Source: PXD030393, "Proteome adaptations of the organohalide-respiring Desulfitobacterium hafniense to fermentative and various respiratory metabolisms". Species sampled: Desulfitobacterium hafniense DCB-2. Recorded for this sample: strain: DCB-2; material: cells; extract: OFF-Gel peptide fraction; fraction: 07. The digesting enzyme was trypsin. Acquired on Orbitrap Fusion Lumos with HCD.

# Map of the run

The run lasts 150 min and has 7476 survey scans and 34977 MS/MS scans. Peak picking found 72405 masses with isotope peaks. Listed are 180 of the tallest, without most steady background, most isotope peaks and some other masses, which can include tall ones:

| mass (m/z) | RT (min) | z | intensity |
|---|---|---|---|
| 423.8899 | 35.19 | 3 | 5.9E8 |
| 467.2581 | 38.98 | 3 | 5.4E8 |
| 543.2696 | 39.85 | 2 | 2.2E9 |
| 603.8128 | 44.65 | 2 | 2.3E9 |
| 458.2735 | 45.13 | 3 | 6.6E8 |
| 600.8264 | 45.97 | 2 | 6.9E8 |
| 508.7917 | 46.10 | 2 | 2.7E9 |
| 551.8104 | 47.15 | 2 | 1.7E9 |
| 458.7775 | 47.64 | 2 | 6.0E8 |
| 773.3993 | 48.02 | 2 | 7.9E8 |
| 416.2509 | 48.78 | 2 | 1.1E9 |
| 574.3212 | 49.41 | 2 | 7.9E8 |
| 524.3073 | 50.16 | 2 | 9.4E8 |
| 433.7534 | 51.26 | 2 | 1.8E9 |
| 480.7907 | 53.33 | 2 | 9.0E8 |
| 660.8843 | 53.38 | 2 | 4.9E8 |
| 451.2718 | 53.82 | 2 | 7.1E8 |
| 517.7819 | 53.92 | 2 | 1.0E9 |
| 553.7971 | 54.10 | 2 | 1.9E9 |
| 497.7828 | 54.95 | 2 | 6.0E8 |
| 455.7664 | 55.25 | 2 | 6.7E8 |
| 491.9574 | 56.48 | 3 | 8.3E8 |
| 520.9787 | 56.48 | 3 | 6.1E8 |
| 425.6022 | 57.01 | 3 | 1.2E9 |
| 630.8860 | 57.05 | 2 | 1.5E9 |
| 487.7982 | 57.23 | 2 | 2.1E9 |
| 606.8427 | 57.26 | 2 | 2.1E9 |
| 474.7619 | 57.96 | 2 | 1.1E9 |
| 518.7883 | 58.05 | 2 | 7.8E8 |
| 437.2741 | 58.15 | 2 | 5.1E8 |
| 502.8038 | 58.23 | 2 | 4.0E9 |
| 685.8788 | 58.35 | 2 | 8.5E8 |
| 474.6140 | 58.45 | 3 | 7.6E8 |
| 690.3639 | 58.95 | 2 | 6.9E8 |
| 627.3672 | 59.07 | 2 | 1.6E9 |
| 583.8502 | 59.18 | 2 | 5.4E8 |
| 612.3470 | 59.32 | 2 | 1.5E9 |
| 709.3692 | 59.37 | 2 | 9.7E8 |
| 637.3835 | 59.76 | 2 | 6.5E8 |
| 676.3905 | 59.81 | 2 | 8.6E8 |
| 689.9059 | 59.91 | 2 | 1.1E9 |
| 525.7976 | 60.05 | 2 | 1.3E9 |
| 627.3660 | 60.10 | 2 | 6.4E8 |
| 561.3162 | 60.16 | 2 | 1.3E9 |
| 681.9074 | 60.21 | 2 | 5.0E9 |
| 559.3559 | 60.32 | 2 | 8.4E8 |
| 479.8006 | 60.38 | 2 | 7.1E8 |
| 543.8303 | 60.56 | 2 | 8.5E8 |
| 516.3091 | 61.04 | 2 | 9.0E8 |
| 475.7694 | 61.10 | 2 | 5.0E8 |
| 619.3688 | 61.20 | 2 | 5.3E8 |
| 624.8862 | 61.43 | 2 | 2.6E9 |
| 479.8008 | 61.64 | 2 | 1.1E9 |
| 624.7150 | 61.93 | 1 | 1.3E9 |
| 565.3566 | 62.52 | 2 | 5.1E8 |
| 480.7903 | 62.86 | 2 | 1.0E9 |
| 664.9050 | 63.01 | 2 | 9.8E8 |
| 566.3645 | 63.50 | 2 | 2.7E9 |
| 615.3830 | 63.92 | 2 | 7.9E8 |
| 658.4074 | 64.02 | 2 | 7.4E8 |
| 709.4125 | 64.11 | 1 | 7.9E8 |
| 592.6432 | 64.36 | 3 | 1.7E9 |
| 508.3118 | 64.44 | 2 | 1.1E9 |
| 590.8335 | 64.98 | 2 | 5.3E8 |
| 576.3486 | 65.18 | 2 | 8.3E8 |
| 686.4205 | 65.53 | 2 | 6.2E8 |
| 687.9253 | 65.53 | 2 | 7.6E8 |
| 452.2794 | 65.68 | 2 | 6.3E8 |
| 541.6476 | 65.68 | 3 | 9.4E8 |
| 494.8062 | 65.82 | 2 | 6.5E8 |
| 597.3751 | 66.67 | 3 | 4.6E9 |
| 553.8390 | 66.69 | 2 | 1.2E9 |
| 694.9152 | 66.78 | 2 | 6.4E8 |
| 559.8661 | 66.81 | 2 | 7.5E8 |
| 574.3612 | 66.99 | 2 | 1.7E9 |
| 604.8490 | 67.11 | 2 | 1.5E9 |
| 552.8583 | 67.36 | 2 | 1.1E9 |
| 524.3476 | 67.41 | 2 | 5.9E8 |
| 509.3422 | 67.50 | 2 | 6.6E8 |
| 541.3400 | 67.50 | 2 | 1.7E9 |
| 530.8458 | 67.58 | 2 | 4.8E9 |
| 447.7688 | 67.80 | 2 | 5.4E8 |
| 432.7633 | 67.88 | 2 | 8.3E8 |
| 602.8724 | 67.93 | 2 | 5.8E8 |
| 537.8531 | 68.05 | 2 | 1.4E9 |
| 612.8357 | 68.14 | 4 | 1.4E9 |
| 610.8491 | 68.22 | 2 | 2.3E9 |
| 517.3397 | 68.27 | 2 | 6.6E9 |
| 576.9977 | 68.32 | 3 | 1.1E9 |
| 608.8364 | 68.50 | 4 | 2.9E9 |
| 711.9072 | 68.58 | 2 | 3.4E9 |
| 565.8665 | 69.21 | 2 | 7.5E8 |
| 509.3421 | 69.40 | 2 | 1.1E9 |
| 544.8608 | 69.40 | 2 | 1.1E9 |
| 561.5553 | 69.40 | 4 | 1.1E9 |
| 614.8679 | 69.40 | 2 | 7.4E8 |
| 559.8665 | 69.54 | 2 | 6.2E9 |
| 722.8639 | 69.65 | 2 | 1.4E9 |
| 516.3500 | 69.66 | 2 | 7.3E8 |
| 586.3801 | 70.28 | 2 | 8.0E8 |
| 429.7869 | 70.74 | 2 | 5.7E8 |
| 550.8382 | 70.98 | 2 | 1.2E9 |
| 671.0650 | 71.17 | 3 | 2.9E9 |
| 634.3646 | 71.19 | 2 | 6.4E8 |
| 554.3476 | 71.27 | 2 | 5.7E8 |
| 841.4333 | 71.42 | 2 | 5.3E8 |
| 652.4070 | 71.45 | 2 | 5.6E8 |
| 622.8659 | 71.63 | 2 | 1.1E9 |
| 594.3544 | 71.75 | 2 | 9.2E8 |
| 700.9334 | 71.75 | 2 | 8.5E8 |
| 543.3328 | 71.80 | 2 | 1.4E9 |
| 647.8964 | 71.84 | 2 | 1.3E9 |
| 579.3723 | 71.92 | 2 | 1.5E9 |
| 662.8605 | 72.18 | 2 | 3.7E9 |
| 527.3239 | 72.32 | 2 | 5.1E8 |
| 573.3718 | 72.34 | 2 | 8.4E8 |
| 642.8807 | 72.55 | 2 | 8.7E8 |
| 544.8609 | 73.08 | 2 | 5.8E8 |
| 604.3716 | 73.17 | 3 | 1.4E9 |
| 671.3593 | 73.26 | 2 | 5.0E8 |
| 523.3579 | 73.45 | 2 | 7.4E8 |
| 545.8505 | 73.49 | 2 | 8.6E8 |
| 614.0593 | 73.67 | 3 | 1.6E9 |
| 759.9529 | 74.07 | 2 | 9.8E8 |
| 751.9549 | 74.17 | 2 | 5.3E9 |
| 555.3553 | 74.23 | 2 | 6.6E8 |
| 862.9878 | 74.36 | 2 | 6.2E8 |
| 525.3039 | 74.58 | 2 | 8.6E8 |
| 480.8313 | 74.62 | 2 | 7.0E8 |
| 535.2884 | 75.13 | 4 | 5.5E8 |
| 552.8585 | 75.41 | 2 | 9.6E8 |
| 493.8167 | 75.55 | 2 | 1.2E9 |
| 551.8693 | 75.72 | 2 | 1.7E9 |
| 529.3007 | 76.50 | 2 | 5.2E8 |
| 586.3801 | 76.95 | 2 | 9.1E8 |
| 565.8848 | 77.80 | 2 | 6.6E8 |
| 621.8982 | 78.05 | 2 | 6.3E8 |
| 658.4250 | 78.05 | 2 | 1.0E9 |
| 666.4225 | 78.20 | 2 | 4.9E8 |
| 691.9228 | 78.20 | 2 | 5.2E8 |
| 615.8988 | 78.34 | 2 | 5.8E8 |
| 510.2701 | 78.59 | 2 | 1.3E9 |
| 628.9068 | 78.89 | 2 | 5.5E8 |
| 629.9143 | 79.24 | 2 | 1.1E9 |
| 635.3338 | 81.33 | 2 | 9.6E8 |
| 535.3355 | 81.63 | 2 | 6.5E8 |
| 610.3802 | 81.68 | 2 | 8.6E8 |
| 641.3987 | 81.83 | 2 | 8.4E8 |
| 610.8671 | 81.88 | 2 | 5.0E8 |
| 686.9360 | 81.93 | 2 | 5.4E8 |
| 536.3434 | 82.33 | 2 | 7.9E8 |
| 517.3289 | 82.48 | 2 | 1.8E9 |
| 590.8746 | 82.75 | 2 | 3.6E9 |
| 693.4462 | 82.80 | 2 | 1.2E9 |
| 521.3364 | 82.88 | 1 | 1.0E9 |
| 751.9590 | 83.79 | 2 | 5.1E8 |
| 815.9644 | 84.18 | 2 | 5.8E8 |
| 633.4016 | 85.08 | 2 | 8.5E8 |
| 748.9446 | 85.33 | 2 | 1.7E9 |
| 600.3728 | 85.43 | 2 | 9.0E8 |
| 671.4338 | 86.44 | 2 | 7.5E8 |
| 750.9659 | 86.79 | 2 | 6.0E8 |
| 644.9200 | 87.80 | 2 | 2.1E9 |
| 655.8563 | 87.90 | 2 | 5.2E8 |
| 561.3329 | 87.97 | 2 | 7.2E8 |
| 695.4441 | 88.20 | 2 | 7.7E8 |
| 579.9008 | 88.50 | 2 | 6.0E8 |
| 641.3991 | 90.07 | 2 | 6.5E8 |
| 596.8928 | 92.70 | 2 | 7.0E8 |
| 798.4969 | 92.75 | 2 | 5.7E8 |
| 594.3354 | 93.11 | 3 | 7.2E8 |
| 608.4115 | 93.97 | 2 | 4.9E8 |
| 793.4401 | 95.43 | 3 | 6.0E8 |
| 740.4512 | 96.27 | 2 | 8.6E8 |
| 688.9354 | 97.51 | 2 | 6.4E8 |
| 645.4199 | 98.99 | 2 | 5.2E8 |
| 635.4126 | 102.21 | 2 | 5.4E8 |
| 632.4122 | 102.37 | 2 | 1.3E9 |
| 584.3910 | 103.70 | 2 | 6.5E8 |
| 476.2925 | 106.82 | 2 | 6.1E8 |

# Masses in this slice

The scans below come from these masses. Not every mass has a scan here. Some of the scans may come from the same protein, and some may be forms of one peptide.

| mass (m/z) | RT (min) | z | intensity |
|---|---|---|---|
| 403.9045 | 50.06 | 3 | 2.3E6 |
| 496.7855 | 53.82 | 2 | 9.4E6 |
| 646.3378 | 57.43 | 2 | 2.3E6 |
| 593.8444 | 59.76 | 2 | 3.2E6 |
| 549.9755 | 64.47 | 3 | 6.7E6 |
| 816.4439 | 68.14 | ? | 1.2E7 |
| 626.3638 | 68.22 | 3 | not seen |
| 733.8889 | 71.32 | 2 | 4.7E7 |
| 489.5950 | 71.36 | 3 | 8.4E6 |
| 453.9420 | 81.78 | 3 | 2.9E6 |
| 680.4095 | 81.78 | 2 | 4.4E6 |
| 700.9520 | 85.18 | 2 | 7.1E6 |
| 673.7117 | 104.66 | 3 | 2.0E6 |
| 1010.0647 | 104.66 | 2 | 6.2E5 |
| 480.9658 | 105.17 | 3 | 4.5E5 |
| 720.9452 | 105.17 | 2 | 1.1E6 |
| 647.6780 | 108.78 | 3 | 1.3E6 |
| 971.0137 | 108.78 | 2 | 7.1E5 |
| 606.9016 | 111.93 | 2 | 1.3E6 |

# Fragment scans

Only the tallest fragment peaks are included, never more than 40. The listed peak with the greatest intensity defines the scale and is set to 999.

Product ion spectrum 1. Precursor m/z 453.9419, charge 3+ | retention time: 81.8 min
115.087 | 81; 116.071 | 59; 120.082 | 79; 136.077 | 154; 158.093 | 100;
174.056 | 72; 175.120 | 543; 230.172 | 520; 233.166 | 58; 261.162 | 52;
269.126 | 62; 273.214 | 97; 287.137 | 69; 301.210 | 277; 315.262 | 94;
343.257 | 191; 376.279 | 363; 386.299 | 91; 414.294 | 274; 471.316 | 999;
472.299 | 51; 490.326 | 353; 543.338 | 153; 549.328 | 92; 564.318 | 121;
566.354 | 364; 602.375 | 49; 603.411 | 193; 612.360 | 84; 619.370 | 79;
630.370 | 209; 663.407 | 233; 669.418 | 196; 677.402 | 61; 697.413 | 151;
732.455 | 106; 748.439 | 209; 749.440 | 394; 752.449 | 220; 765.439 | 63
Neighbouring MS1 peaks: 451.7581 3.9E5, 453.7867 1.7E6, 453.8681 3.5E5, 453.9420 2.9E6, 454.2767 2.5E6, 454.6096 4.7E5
Peak assignments: b3 at 471.32, whole tag at 230.17, y2 at 566.35, y1 at 376.28, b1 at 301.21, b2 at 414.29, y3 at 663.41, a5 at 669.42, b5 at 697.41, a1 at 273.21, y2-NH3 at 549.33, a2 at 386.30
Call: (+229.16)-ALGPEPW(+3.99)K(+229.16) (prob. 90%)
Source protein: Glycine--tRNA ligase alpha subunit (glyQ, B8FUJ1)

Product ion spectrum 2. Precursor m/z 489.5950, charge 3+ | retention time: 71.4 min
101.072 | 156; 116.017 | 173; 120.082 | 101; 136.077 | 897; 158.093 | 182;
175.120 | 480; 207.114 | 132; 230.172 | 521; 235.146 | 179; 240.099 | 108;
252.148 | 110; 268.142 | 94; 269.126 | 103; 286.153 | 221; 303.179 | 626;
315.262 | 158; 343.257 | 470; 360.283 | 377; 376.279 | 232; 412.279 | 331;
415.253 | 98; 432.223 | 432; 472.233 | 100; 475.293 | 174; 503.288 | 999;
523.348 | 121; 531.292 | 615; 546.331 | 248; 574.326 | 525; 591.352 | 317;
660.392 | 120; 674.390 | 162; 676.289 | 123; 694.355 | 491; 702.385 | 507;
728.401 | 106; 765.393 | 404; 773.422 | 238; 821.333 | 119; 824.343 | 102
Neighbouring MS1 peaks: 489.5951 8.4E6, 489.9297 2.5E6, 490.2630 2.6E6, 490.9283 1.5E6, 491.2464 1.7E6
Peak assignments: b2 at 503.29, Y immonium at 136.08, y2 at 303.18, y4 at 531.29, b3 at 574.33, whole tag at 230.17, b4 at 702.39, y5 at 694.36, y1 at 175.12, b1 at 343.26, y3 at 432.22, y6 at 765.39, a3 at 546.33, b5 at 773.42, y2-NH3 at 286.15, y1-NH3 at 158.09, a2 at 475.29, a4 at 674.39, a1 at 315.26, Q immonium at 101.07
Call: (+229.16)-LC(+57.02)AQAYVEQR (prob. 99%)
Source protein: Glycine--tRNA ligase alpha subunit (glyQ, B8FUJ1)

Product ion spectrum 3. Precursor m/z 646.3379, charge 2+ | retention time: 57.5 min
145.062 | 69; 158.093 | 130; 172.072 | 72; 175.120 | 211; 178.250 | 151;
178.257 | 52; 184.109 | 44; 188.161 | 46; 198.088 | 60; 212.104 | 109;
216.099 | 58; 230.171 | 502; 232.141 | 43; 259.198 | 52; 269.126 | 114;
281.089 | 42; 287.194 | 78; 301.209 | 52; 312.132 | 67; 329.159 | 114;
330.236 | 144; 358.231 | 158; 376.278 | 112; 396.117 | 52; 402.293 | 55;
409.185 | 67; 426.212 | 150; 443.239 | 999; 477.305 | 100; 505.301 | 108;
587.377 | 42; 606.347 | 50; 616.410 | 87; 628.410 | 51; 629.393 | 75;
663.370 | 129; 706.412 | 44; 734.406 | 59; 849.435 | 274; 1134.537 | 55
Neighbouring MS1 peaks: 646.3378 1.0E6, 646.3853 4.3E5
Peak assignments: y4 at 443.24, whole tag at 230.17, b7 at 849.44, y1 at 175.12, b2 at 358.23, y4-NH3 at 426.21, a2 at 330.24, y1-NH3 at 158.09, b5 at 663.37, int(PNG) at 269.13, y3-NH3 at 329.16, int(PN) at 212.10, b3 at 505.30, a3 at 477.31, b1 at 287.19, int(NG) at 172.07, b6 at 734.41, a1 at 259.20, b4 at 606.35, int(PN-CO) at 184.11, a6 at 706.41, y2 at 232.14
Call: (+229.16)-GAFTGADPNGR (prob. 99%)
Source protein: Sigma54 specific transcriptional regulator, Fis family (Dhaf_2964, B8FYR4)

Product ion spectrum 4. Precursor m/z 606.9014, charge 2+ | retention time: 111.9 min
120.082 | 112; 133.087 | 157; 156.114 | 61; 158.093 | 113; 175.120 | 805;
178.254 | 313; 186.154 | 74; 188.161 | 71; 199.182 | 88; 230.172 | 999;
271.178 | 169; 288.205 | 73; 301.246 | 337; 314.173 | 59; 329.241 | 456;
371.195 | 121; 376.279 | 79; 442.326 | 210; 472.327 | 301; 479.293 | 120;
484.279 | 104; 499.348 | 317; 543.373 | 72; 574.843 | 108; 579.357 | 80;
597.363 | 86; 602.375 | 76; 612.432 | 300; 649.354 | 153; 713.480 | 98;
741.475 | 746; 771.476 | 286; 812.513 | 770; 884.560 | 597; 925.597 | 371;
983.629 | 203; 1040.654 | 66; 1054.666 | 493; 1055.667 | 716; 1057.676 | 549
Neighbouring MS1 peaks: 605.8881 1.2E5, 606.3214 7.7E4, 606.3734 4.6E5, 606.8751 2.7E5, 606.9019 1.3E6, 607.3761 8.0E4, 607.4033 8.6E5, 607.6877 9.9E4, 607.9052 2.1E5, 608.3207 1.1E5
Peak assignments: whole tag at 230.17, y1 at 175.12, b6 at 812.51, b5 at 741.48, y8 at 884.56, b1 at 329.24, b7 at 925.60, a1 at 301.25, b3 at 499.35, y4 at 472.33, b4 at 612.43, y7 at 771.48, b2 at 442.33, y2-NH3 at 271.18, int(GLEA) at 371.20, y1-NH3 at 158.09, a5 at 713.48, y2 at 288.21, int(LEA) at 314.17
Call: (+229.16)-VLGLEALIR (prob. 99%)
Source protein: Diguanylate cyclase/phosphodiesterase with PAS/PAC sensor(S) (Dhaf_2313, B8FTB0)

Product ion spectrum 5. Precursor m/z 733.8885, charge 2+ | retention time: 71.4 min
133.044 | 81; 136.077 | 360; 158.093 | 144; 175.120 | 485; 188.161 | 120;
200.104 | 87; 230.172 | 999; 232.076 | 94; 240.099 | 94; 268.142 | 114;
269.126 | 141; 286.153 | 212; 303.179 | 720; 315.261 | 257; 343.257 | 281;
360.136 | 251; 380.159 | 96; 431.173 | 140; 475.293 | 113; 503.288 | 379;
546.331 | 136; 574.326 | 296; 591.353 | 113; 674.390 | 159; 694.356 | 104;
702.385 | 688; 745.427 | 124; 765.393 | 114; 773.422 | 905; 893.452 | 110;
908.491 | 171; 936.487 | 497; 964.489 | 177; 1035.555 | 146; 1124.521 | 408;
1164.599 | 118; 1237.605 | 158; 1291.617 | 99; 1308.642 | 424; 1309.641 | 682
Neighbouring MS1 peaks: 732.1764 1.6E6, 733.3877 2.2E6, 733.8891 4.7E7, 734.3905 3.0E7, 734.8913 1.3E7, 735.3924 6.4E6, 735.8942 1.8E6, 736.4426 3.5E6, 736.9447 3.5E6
The same neutral mass as scan 2, in a different charge state and at about the same time. Shared peaks include that scan's b2, b3, b4, b5, y1, y2, y5 and y6.
Peak assignments: whole tag at 230.17, b5 at 773.42, y2 at 303.18, b4 at 702.39, b6 at 936.49, y1 at 175.12, y9 at 1124.52, b2 at 503.29, Y immonium at 136.08, b3 at 574.33, b1 at 343.26, a1 at 315.26, int(C(+57.02)AQ) at 360.14, y2-NH3 at 286.15, y8 at 964.49, a6 at 908.49, a4 at 674.39, b7 at 1035.56, y1-NH3 at 158.09, int(C(+57.02)AQA) at 431.17, a3 at 546.33, a5 at 745.43, b8 at 1164.60, y6 at 765.39, a2 at 475.29, y7 at 893.45, y5 at 694.36, int(C(+57.02)A) at 232.08, int(AQ) at 200.10, C(cam) immonium at 133.04
Call: (+229.16)-LC(+57.02)AQAYVEQR (prob. 99%)
Source protein: Glycine--tRNA ligase alpha subunit (glyQ, B8FUJ1)

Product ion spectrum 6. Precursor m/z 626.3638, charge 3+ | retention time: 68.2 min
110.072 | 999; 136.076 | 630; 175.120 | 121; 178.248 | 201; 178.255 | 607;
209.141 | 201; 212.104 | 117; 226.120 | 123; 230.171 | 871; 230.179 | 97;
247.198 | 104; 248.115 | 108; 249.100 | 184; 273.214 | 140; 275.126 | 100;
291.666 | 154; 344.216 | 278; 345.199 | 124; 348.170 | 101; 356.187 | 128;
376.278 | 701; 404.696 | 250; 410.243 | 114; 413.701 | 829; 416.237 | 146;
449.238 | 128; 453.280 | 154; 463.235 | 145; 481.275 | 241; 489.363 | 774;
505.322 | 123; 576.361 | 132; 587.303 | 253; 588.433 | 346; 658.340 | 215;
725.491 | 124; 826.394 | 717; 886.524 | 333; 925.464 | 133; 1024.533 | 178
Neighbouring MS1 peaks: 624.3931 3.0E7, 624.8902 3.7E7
Peak assignments: H immonium at 110.07, whole tag at 230.17, b5++ at 413.70, y2 at 489.36, b5 at 826.39, y1 at 376.28, y3 at 588.43, b1 at 344.22, b5-H2O++ at 404.70, b2 at 481.28, b7 at 1024.53, b3++ at 291.67, a2 at 453.28, b6++ at 463.24, b6 at 925.46, b4++ at 356.19, y4 at 725.49
Call: (+229.16)-NHTEDVVQHVLK(+229.16) (prob. 99%)
Source protein: Putative ComF operon protein (Dhaf_3069, B8G031)

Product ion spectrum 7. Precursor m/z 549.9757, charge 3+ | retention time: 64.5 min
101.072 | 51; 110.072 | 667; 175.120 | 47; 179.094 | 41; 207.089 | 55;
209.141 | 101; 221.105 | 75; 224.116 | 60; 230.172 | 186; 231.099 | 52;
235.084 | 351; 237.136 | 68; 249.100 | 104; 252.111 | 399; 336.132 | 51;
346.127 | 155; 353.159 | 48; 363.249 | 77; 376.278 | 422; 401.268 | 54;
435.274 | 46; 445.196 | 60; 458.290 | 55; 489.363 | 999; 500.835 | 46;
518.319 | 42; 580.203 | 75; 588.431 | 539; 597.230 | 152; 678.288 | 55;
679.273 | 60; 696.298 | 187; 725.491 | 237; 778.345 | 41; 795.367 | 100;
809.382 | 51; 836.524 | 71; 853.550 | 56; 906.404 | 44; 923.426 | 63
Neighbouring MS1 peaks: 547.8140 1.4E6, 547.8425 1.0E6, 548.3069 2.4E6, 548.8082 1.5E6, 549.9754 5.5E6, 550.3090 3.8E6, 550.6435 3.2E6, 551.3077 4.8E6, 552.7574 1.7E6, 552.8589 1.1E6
Compared with scan 6, the neutral mass is about 229.16 Da lighter. Recurring here: scan 6's y1, y2, y3 and y4. Moved by the same mass: scan 6's b2 to 252.11, b5 to 597.23, b6 to 696.30, b7 to 795.37.
Peak assignments: y2 at 489.36, H immonium at 110.07, y3 at 588.43, y1 at 376.28, b2 at 252.11, b2-NH3 at 235.08, y4 at 725.49, b6 at 696.30, whole tag at 230.17, int(TED) at 346.13, b5 at 597.23, int(HV-CO) at 209.14, b7 at 795.37, y4++ at 363.25, b5-NH3 at 580.20, y5-NH3 at 836.52, int(HV) at 237.14, b8 at 923.43, a2 at 224.12, b6-NH3 at 679.27, int(TEDV) at 445.20, y5 at 853.55, b6-H2O at 678.29, int(TE) at 231.10, b3-NH3 at 336.13, Q immonium at 101.07, b3 at 353.16, b8-NH3 at 906.40, b7-NH3 at 778.35
Call: NHTEDVVQHVLK(+229.16) (prob. 99%)
Source protein: Putative ComF operon protein (Dhaf_3069, B8G031)

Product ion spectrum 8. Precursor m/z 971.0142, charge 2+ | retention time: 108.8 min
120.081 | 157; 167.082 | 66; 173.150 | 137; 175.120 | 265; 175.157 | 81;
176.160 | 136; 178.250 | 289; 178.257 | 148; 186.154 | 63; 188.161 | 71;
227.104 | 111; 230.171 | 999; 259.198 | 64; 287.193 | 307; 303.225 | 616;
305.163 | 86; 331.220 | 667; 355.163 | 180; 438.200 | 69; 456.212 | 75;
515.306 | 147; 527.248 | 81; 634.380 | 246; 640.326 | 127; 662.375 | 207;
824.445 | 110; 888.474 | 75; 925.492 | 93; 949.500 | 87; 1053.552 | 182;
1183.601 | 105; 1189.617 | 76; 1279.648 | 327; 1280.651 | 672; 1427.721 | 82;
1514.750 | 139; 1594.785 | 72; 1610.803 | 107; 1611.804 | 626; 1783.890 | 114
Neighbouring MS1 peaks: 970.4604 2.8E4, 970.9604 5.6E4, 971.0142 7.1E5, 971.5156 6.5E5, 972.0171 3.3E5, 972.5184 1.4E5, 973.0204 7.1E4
Peak assignments: whole tag at 230.17, b1 at 331.22, a1 at 303.23, y11 at 1279.65, y1 at 175.12, a4 at 634.38, b4 at 662.38, y9 at 1053.55, int(PEQ) at 355.16, F immonium at 120.08, b3 at 515.31, y5 at 640.33, y7 at 824.45, y14 at 1610.80, y8 at 925.49, y2-NH3 at 305.16, int(PEQTA) at 527.25, int(PEQT) at 456.21, b6 at 888.47
Call: (+229.16)-TPSFPEQTAIGNFFR (prob. 99%)
Source protein: Restriction modification system DNA specificity domain protein (Dhaf_3951, B8FSH6)

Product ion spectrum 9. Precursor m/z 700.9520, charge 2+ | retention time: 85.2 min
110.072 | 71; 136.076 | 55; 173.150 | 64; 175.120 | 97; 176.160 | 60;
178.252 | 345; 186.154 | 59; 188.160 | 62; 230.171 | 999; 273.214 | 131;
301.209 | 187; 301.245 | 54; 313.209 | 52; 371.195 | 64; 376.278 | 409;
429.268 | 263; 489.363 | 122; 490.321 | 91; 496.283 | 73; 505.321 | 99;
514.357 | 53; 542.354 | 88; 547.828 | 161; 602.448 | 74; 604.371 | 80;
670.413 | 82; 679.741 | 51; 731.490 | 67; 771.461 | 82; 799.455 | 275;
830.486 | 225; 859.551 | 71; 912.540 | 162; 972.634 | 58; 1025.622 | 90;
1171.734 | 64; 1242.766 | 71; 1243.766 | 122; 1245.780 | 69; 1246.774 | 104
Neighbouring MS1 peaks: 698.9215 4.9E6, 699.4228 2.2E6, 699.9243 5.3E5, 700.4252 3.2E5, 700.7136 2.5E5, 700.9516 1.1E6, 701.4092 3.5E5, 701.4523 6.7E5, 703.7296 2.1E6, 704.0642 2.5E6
Peak assignments: whole tag at 230.17, y1 at 376.28, b5 at 799.46, b2 at 429.27, b1 at 301.21, b6 at 912.54, a1 at 273.21, y2 at 489.36, b7 at 1025.62, b3 at 542.35, b4 at 670.41, a5 at 771.46, y3 at 602.45, y5 at 859.55, y4 at 731.49, int(IQE) at 371.20, y6 at 972.63, a3 at 514.36
Call: (+229.16)-AQIQEIIK(+229.16) (prob. 99%)
Source protein: Diguanylate cyclase/phosphodiesterase with PAS/PAC sensor(S) (Dhaf_2313, B8FTB0)

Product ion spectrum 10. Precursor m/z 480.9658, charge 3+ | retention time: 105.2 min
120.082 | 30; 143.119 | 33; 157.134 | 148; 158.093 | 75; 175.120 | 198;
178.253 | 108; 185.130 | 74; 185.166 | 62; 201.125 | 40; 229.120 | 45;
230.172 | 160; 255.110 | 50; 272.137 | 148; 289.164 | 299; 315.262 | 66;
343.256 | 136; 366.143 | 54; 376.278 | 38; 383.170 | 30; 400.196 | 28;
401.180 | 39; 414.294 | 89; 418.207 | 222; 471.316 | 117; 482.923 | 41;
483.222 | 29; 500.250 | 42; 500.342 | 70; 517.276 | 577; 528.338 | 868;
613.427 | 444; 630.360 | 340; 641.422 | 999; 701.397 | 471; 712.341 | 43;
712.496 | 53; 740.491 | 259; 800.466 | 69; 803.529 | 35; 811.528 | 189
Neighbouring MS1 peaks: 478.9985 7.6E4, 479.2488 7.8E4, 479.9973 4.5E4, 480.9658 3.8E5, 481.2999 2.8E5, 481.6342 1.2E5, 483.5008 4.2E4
Peak assignments: b5 at 641.42, b4 at 528.34, y4 at 517.28, y6 at 701.40, a5 at 613.43, y5 at 630.36, y2 at 289.16, b6 at 740.49, y3 at 418.21, y1 at 175.12, b7 at 811.53, whole tag at 230.17, int(AI-CO) at 157.13, y2-NH3 at 272.14, b1 at 343.26, b3 at 471.32, b2 at 414.29, y1-NH3 at 158.09, int(AI) at 185.13, a4 at 500.34, y7 at 800.47, a1 at 315.26, a6 at 712.50, int(VE) at 229.12, y4-NH3 at 500.25, int(VE-CO) at 201.13, y3-NH3 at 401.18, y3-H2O at 400.20
Call: (+229.16)-LAGGLVAIVENR (prob. 99%)
Source protein: GTPase Der (der, B8G2P9)

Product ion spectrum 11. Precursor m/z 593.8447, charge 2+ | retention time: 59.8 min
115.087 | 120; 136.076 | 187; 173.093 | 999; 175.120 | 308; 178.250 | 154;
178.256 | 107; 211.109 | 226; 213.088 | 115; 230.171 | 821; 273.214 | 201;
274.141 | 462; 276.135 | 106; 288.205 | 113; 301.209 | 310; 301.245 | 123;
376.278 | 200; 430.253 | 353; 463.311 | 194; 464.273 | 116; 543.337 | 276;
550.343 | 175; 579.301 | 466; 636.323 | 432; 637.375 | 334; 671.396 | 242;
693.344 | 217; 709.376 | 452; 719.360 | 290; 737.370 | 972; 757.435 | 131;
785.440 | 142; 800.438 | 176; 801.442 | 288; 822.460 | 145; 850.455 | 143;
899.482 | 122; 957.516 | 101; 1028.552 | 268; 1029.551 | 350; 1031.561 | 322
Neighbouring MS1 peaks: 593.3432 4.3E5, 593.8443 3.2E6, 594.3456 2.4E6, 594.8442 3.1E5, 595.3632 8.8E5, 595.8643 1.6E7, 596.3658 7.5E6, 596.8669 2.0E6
Peak assignments: whole tag at 230.17, b2 at 430.25, b1 at 301.21, y1 at 175.12, b3 at 543.34, b4 at 671.40, a1 at 273.21, b5 at 785.44, y6 at 757.44, b6 at 899.48, y2 at 288.21
Call: (+229.16)-AEIQNNLR (prob. 99%)
Source protein: Diguanylate cyclase/phosphodiesterase with PAS/PAC sensor(S) (Dhaf_2313, B8FTB0)

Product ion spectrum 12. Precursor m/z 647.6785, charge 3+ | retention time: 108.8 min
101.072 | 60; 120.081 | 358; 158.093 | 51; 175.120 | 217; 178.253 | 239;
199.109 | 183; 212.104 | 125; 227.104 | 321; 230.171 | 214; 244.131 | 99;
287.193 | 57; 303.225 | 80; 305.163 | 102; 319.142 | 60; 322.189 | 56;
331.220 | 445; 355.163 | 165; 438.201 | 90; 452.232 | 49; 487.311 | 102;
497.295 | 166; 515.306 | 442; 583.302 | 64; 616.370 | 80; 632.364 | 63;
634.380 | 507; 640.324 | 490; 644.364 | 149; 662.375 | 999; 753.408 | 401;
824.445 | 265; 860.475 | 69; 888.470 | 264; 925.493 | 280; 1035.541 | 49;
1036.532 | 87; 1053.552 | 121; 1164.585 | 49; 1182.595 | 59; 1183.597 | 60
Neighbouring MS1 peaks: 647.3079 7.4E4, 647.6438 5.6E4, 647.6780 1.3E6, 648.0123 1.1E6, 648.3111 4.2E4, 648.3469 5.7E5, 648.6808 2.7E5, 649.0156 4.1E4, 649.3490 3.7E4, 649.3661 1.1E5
The same neutral mass as scan 8, at another charge and at about the same time. Shared peaks include that scan's b3, b4, b6, y1, y5, y7, y8 and y9.
Peak assignments: b4 at 662.38, a4 at 634.38, y5 at 640.32, b1 at 331.22, b3 at 515.31, y6 at 753.41, F immonium at 120.08, int(PE) at 227.10, y8 at 925.49, y7 at 824.45, b6 at 888.47, y1 at 175.12, whole tag at 230.17, int(PE-CO) at 199.11, b3-H2O at 497.30, int(PEQ) at 355.16, b4-H2O at 644.36, y9 at 1053.55, a3 at 487.31, y2-NH3 at 305.16, y9-NH3 at 1036.53, a1 at 303.23, a6 at 860.48, y4 at 583.30, Q immonium at 101.07, int(GNF) at 319.14, y10 isotope at 1183.60, y10 at 1182.60, y2 at 322.19, y1-NH3 at 158.09, y10-H2O at 1164.59, y9-H2O at 1035.54, y3-NH3 at 452.23
Call: (+229.16)-TPSFPEQTAIGNFFR (prob. 99%)
Source protein: Restriction modification system DNA specificity domain protein (Dhaf_3951, B8FSH6)

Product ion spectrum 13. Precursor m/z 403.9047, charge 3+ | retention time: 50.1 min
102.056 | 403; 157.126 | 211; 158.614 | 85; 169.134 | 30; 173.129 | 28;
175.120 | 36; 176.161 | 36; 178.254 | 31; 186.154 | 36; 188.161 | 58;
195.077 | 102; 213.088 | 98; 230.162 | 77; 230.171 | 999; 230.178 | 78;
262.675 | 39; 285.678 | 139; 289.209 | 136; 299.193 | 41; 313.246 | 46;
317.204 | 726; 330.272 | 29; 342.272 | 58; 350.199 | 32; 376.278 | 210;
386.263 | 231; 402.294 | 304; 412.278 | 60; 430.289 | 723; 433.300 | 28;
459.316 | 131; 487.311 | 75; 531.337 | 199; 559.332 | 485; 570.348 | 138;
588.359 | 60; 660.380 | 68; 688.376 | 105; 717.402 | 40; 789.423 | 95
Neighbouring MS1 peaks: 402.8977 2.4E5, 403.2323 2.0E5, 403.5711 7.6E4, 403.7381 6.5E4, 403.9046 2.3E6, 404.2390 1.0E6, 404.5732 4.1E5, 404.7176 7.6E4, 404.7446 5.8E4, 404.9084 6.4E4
Peak assignments: whole tag at 230.17, y1 at 376.28, b4-H2O at 570.35, a3 at 459.32, b3 at 487.31, b4 at 588.36
Call: (+229.16)-GLSTDMK(+229.16) (prob. 40%)
Source protein: DUF4179 domain-containing protein (Dhaf_3597, B8FQS7), if the peptide is right

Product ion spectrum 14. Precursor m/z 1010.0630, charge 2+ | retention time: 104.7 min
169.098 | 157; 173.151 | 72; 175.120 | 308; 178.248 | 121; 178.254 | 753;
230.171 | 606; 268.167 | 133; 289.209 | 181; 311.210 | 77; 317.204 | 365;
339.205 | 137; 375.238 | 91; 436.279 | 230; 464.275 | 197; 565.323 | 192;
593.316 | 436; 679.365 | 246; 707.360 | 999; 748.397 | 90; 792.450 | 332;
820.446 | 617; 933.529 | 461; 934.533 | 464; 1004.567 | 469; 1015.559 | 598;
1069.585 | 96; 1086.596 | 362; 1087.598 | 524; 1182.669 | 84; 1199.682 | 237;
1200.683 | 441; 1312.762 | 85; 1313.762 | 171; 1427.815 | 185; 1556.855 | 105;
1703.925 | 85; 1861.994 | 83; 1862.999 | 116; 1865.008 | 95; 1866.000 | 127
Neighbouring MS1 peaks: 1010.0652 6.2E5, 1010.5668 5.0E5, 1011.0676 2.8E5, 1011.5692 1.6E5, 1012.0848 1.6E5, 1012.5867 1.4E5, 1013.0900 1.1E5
Peak assignments: b4 at 707.36, b5 at 820.45, whole tag at 230.17, y10 at 1015.56, b7 at 1004.57, b6 isotope at 934.53, b6 at 933.53, b3 at 593.32, b1 at 317.20, y11 at 1086.60, a5 at 792.45, y1 at 175.12, a4 at 679.37, y12 at 1199.68, a2 at 436.28, b2 at 464.28, a3 at 565.32, a1 at 289.21, int(AP) at 169.10, int(APAV) at 339.21, int(PAV) at 268.17, y3 at 375.24, y7 at 748.40, y13 at 1312.76
Call: (+229.16)-SFENILAPAVASNTLSR (prob. 99%)
Source protein: Restriction modification system DNA specificity domain protein (Dhaf_3951, B8FSH6)

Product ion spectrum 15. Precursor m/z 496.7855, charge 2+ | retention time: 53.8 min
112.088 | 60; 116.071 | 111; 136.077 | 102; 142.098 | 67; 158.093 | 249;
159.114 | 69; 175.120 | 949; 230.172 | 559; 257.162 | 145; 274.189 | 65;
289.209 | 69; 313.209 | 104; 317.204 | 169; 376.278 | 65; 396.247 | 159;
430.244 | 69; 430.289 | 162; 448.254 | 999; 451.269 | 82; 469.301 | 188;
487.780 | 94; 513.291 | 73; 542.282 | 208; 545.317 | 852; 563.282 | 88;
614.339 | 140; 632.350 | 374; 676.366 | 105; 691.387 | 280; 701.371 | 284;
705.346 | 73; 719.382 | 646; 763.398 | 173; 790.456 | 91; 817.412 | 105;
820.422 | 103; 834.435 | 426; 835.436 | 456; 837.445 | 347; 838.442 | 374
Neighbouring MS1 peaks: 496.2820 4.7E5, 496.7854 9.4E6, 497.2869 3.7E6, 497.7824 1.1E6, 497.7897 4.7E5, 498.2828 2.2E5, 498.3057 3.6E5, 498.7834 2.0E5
Peak assignments: y4 at 448.25, y1 at 175.12, b3 at 545.32, b5 at 719.38, whole tag at 230.17, b4 at 632.35, b5-H2O at 701.37, a5 at 691.39, y1-NH3 at 158.09, b1 at 317.20, b2 at 430.29, y2-NH3 at 257.16, b4-H2O at 614.34, y6 at 676.37, p-H2O++ at 487.78, y5 at 563.28, a1 at 289.21, y4-H2O at 430.24, y2 at 274.19, R-NH3 immonium at 112.09
Call: (+229.16)-SLDSSVR (prob. 99%)
Source protein: Flagellar hook-associated protein 1 (flgK, B8FTW0)

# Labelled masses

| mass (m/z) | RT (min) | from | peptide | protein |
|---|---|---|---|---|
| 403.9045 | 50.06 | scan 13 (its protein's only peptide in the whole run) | (+229.16)-GLSTDMK(+229.16) (only a guess) | DUF4179 domain-containing protein (B8FQS7), if the peptide is right (rests on one peptide) |
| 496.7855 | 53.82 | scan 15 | (+229.16)-SLDSSVR | flgK |
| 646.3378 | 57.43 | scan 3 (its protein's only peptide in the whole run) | (+229.16)-GAFTGADPNGR | Sigma54 specific transcriptional regulator, Fis family (B8FYR4) (rests on one peptide) |
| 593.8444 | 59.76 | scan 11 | (+229.16)-AEIQNNLR | Diguanylate cyclase/phosphodiesterase with PAS/PAC sensor(S) (B8FTB0) |
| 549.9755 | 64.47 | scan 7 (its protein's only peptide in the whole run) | NHTEDVVQHVLK(+229.16) | Putative ComF operon protein (B8G031) (rests on one peptide) |
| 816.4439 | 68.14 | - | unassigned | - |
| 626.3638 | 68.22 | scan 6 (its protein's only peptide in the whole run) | (+229.16)-NHTEDVVQHVLK(+229.16) | Putative ComF operon protein (B8G031) (rests on one peptide) |
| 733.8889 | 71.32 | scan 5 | (+229.16)-LC(+57.02)AQAYVEQR | glyQ |
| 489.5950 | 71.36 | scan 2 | (+229.16)-LC(+57.02)AQAYVEQR | glyQ |
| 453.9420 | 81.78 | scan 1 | (+229.16)-ALGPEPW(+3.99)K(+229.16) | glyQ |
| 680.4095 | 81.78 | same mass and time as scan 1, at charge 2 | (+229.16)-ALGPEPW(+3.99)K(+229.16) | glyQ |
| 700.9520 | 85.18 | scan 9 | (+229.16)-AQIQEIIK(+229.16) | Diguanylate cyclase/phosphodiesterase with PAS/PAC sensor(S) (B8FTB0) |
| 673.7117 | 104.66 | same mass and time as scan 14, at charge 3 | (+229.16)-SFENILAPAVASNTLSR | Restriction modification system DNA specificity domain protein (B8FSH6) |
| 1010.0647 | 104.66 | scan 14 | (+229.16)-SFENILAPAVASNTLSR | Restriction modification system DNA specificity domain protein (B8FSH6) |
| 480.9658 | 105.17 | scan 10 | (+229.16)-LAGGLVAIVENR | der |
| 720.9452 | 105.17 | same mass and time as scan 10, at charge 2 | (+229.16)-LAGGLVAIVENR | der |
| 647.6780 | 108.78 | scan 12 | (+229.16)-TPSFPEQTAIGNFFR | Restriction modification system DNA specificity domain protein (B8FSH6) |
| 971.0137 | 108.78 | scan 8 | (+229.16)-TPSFPEQTAIGNFFR | Restriction modification system DNA specificity domain protein (B8FSH6) |
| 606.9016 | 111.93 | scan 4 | (+229.16)-VLGLEALIR | Diguanylate cyclase/phosphodiesterase with PAS/PAC sensor(S) (B8FTB0) |

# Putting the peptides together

- Scans 1, 2 and 5: 2 peptides of Glycine--tRNA ligase alpha subunit (glyQ, B8FUJ1). These scans cover residues 42-49 and 270-279 of its 296 residues.
- Scans 4, 9 and 11: 3 peptides of Diguanylate cyclase/phosphodiesterase with PAS/PAC sensor(S) (Dhaf_2313, B8FTB0). These scans cover residues 567-574, 727-734 and 757-765 of its 981 residues.
- Scans 8, 12 and 14: 2 peptides of Restriction modification system DNA specificity domain protein (Dhaf_3951, B8FSH6). These scans cover residues 145-159 and 210-226 of its 406 residues.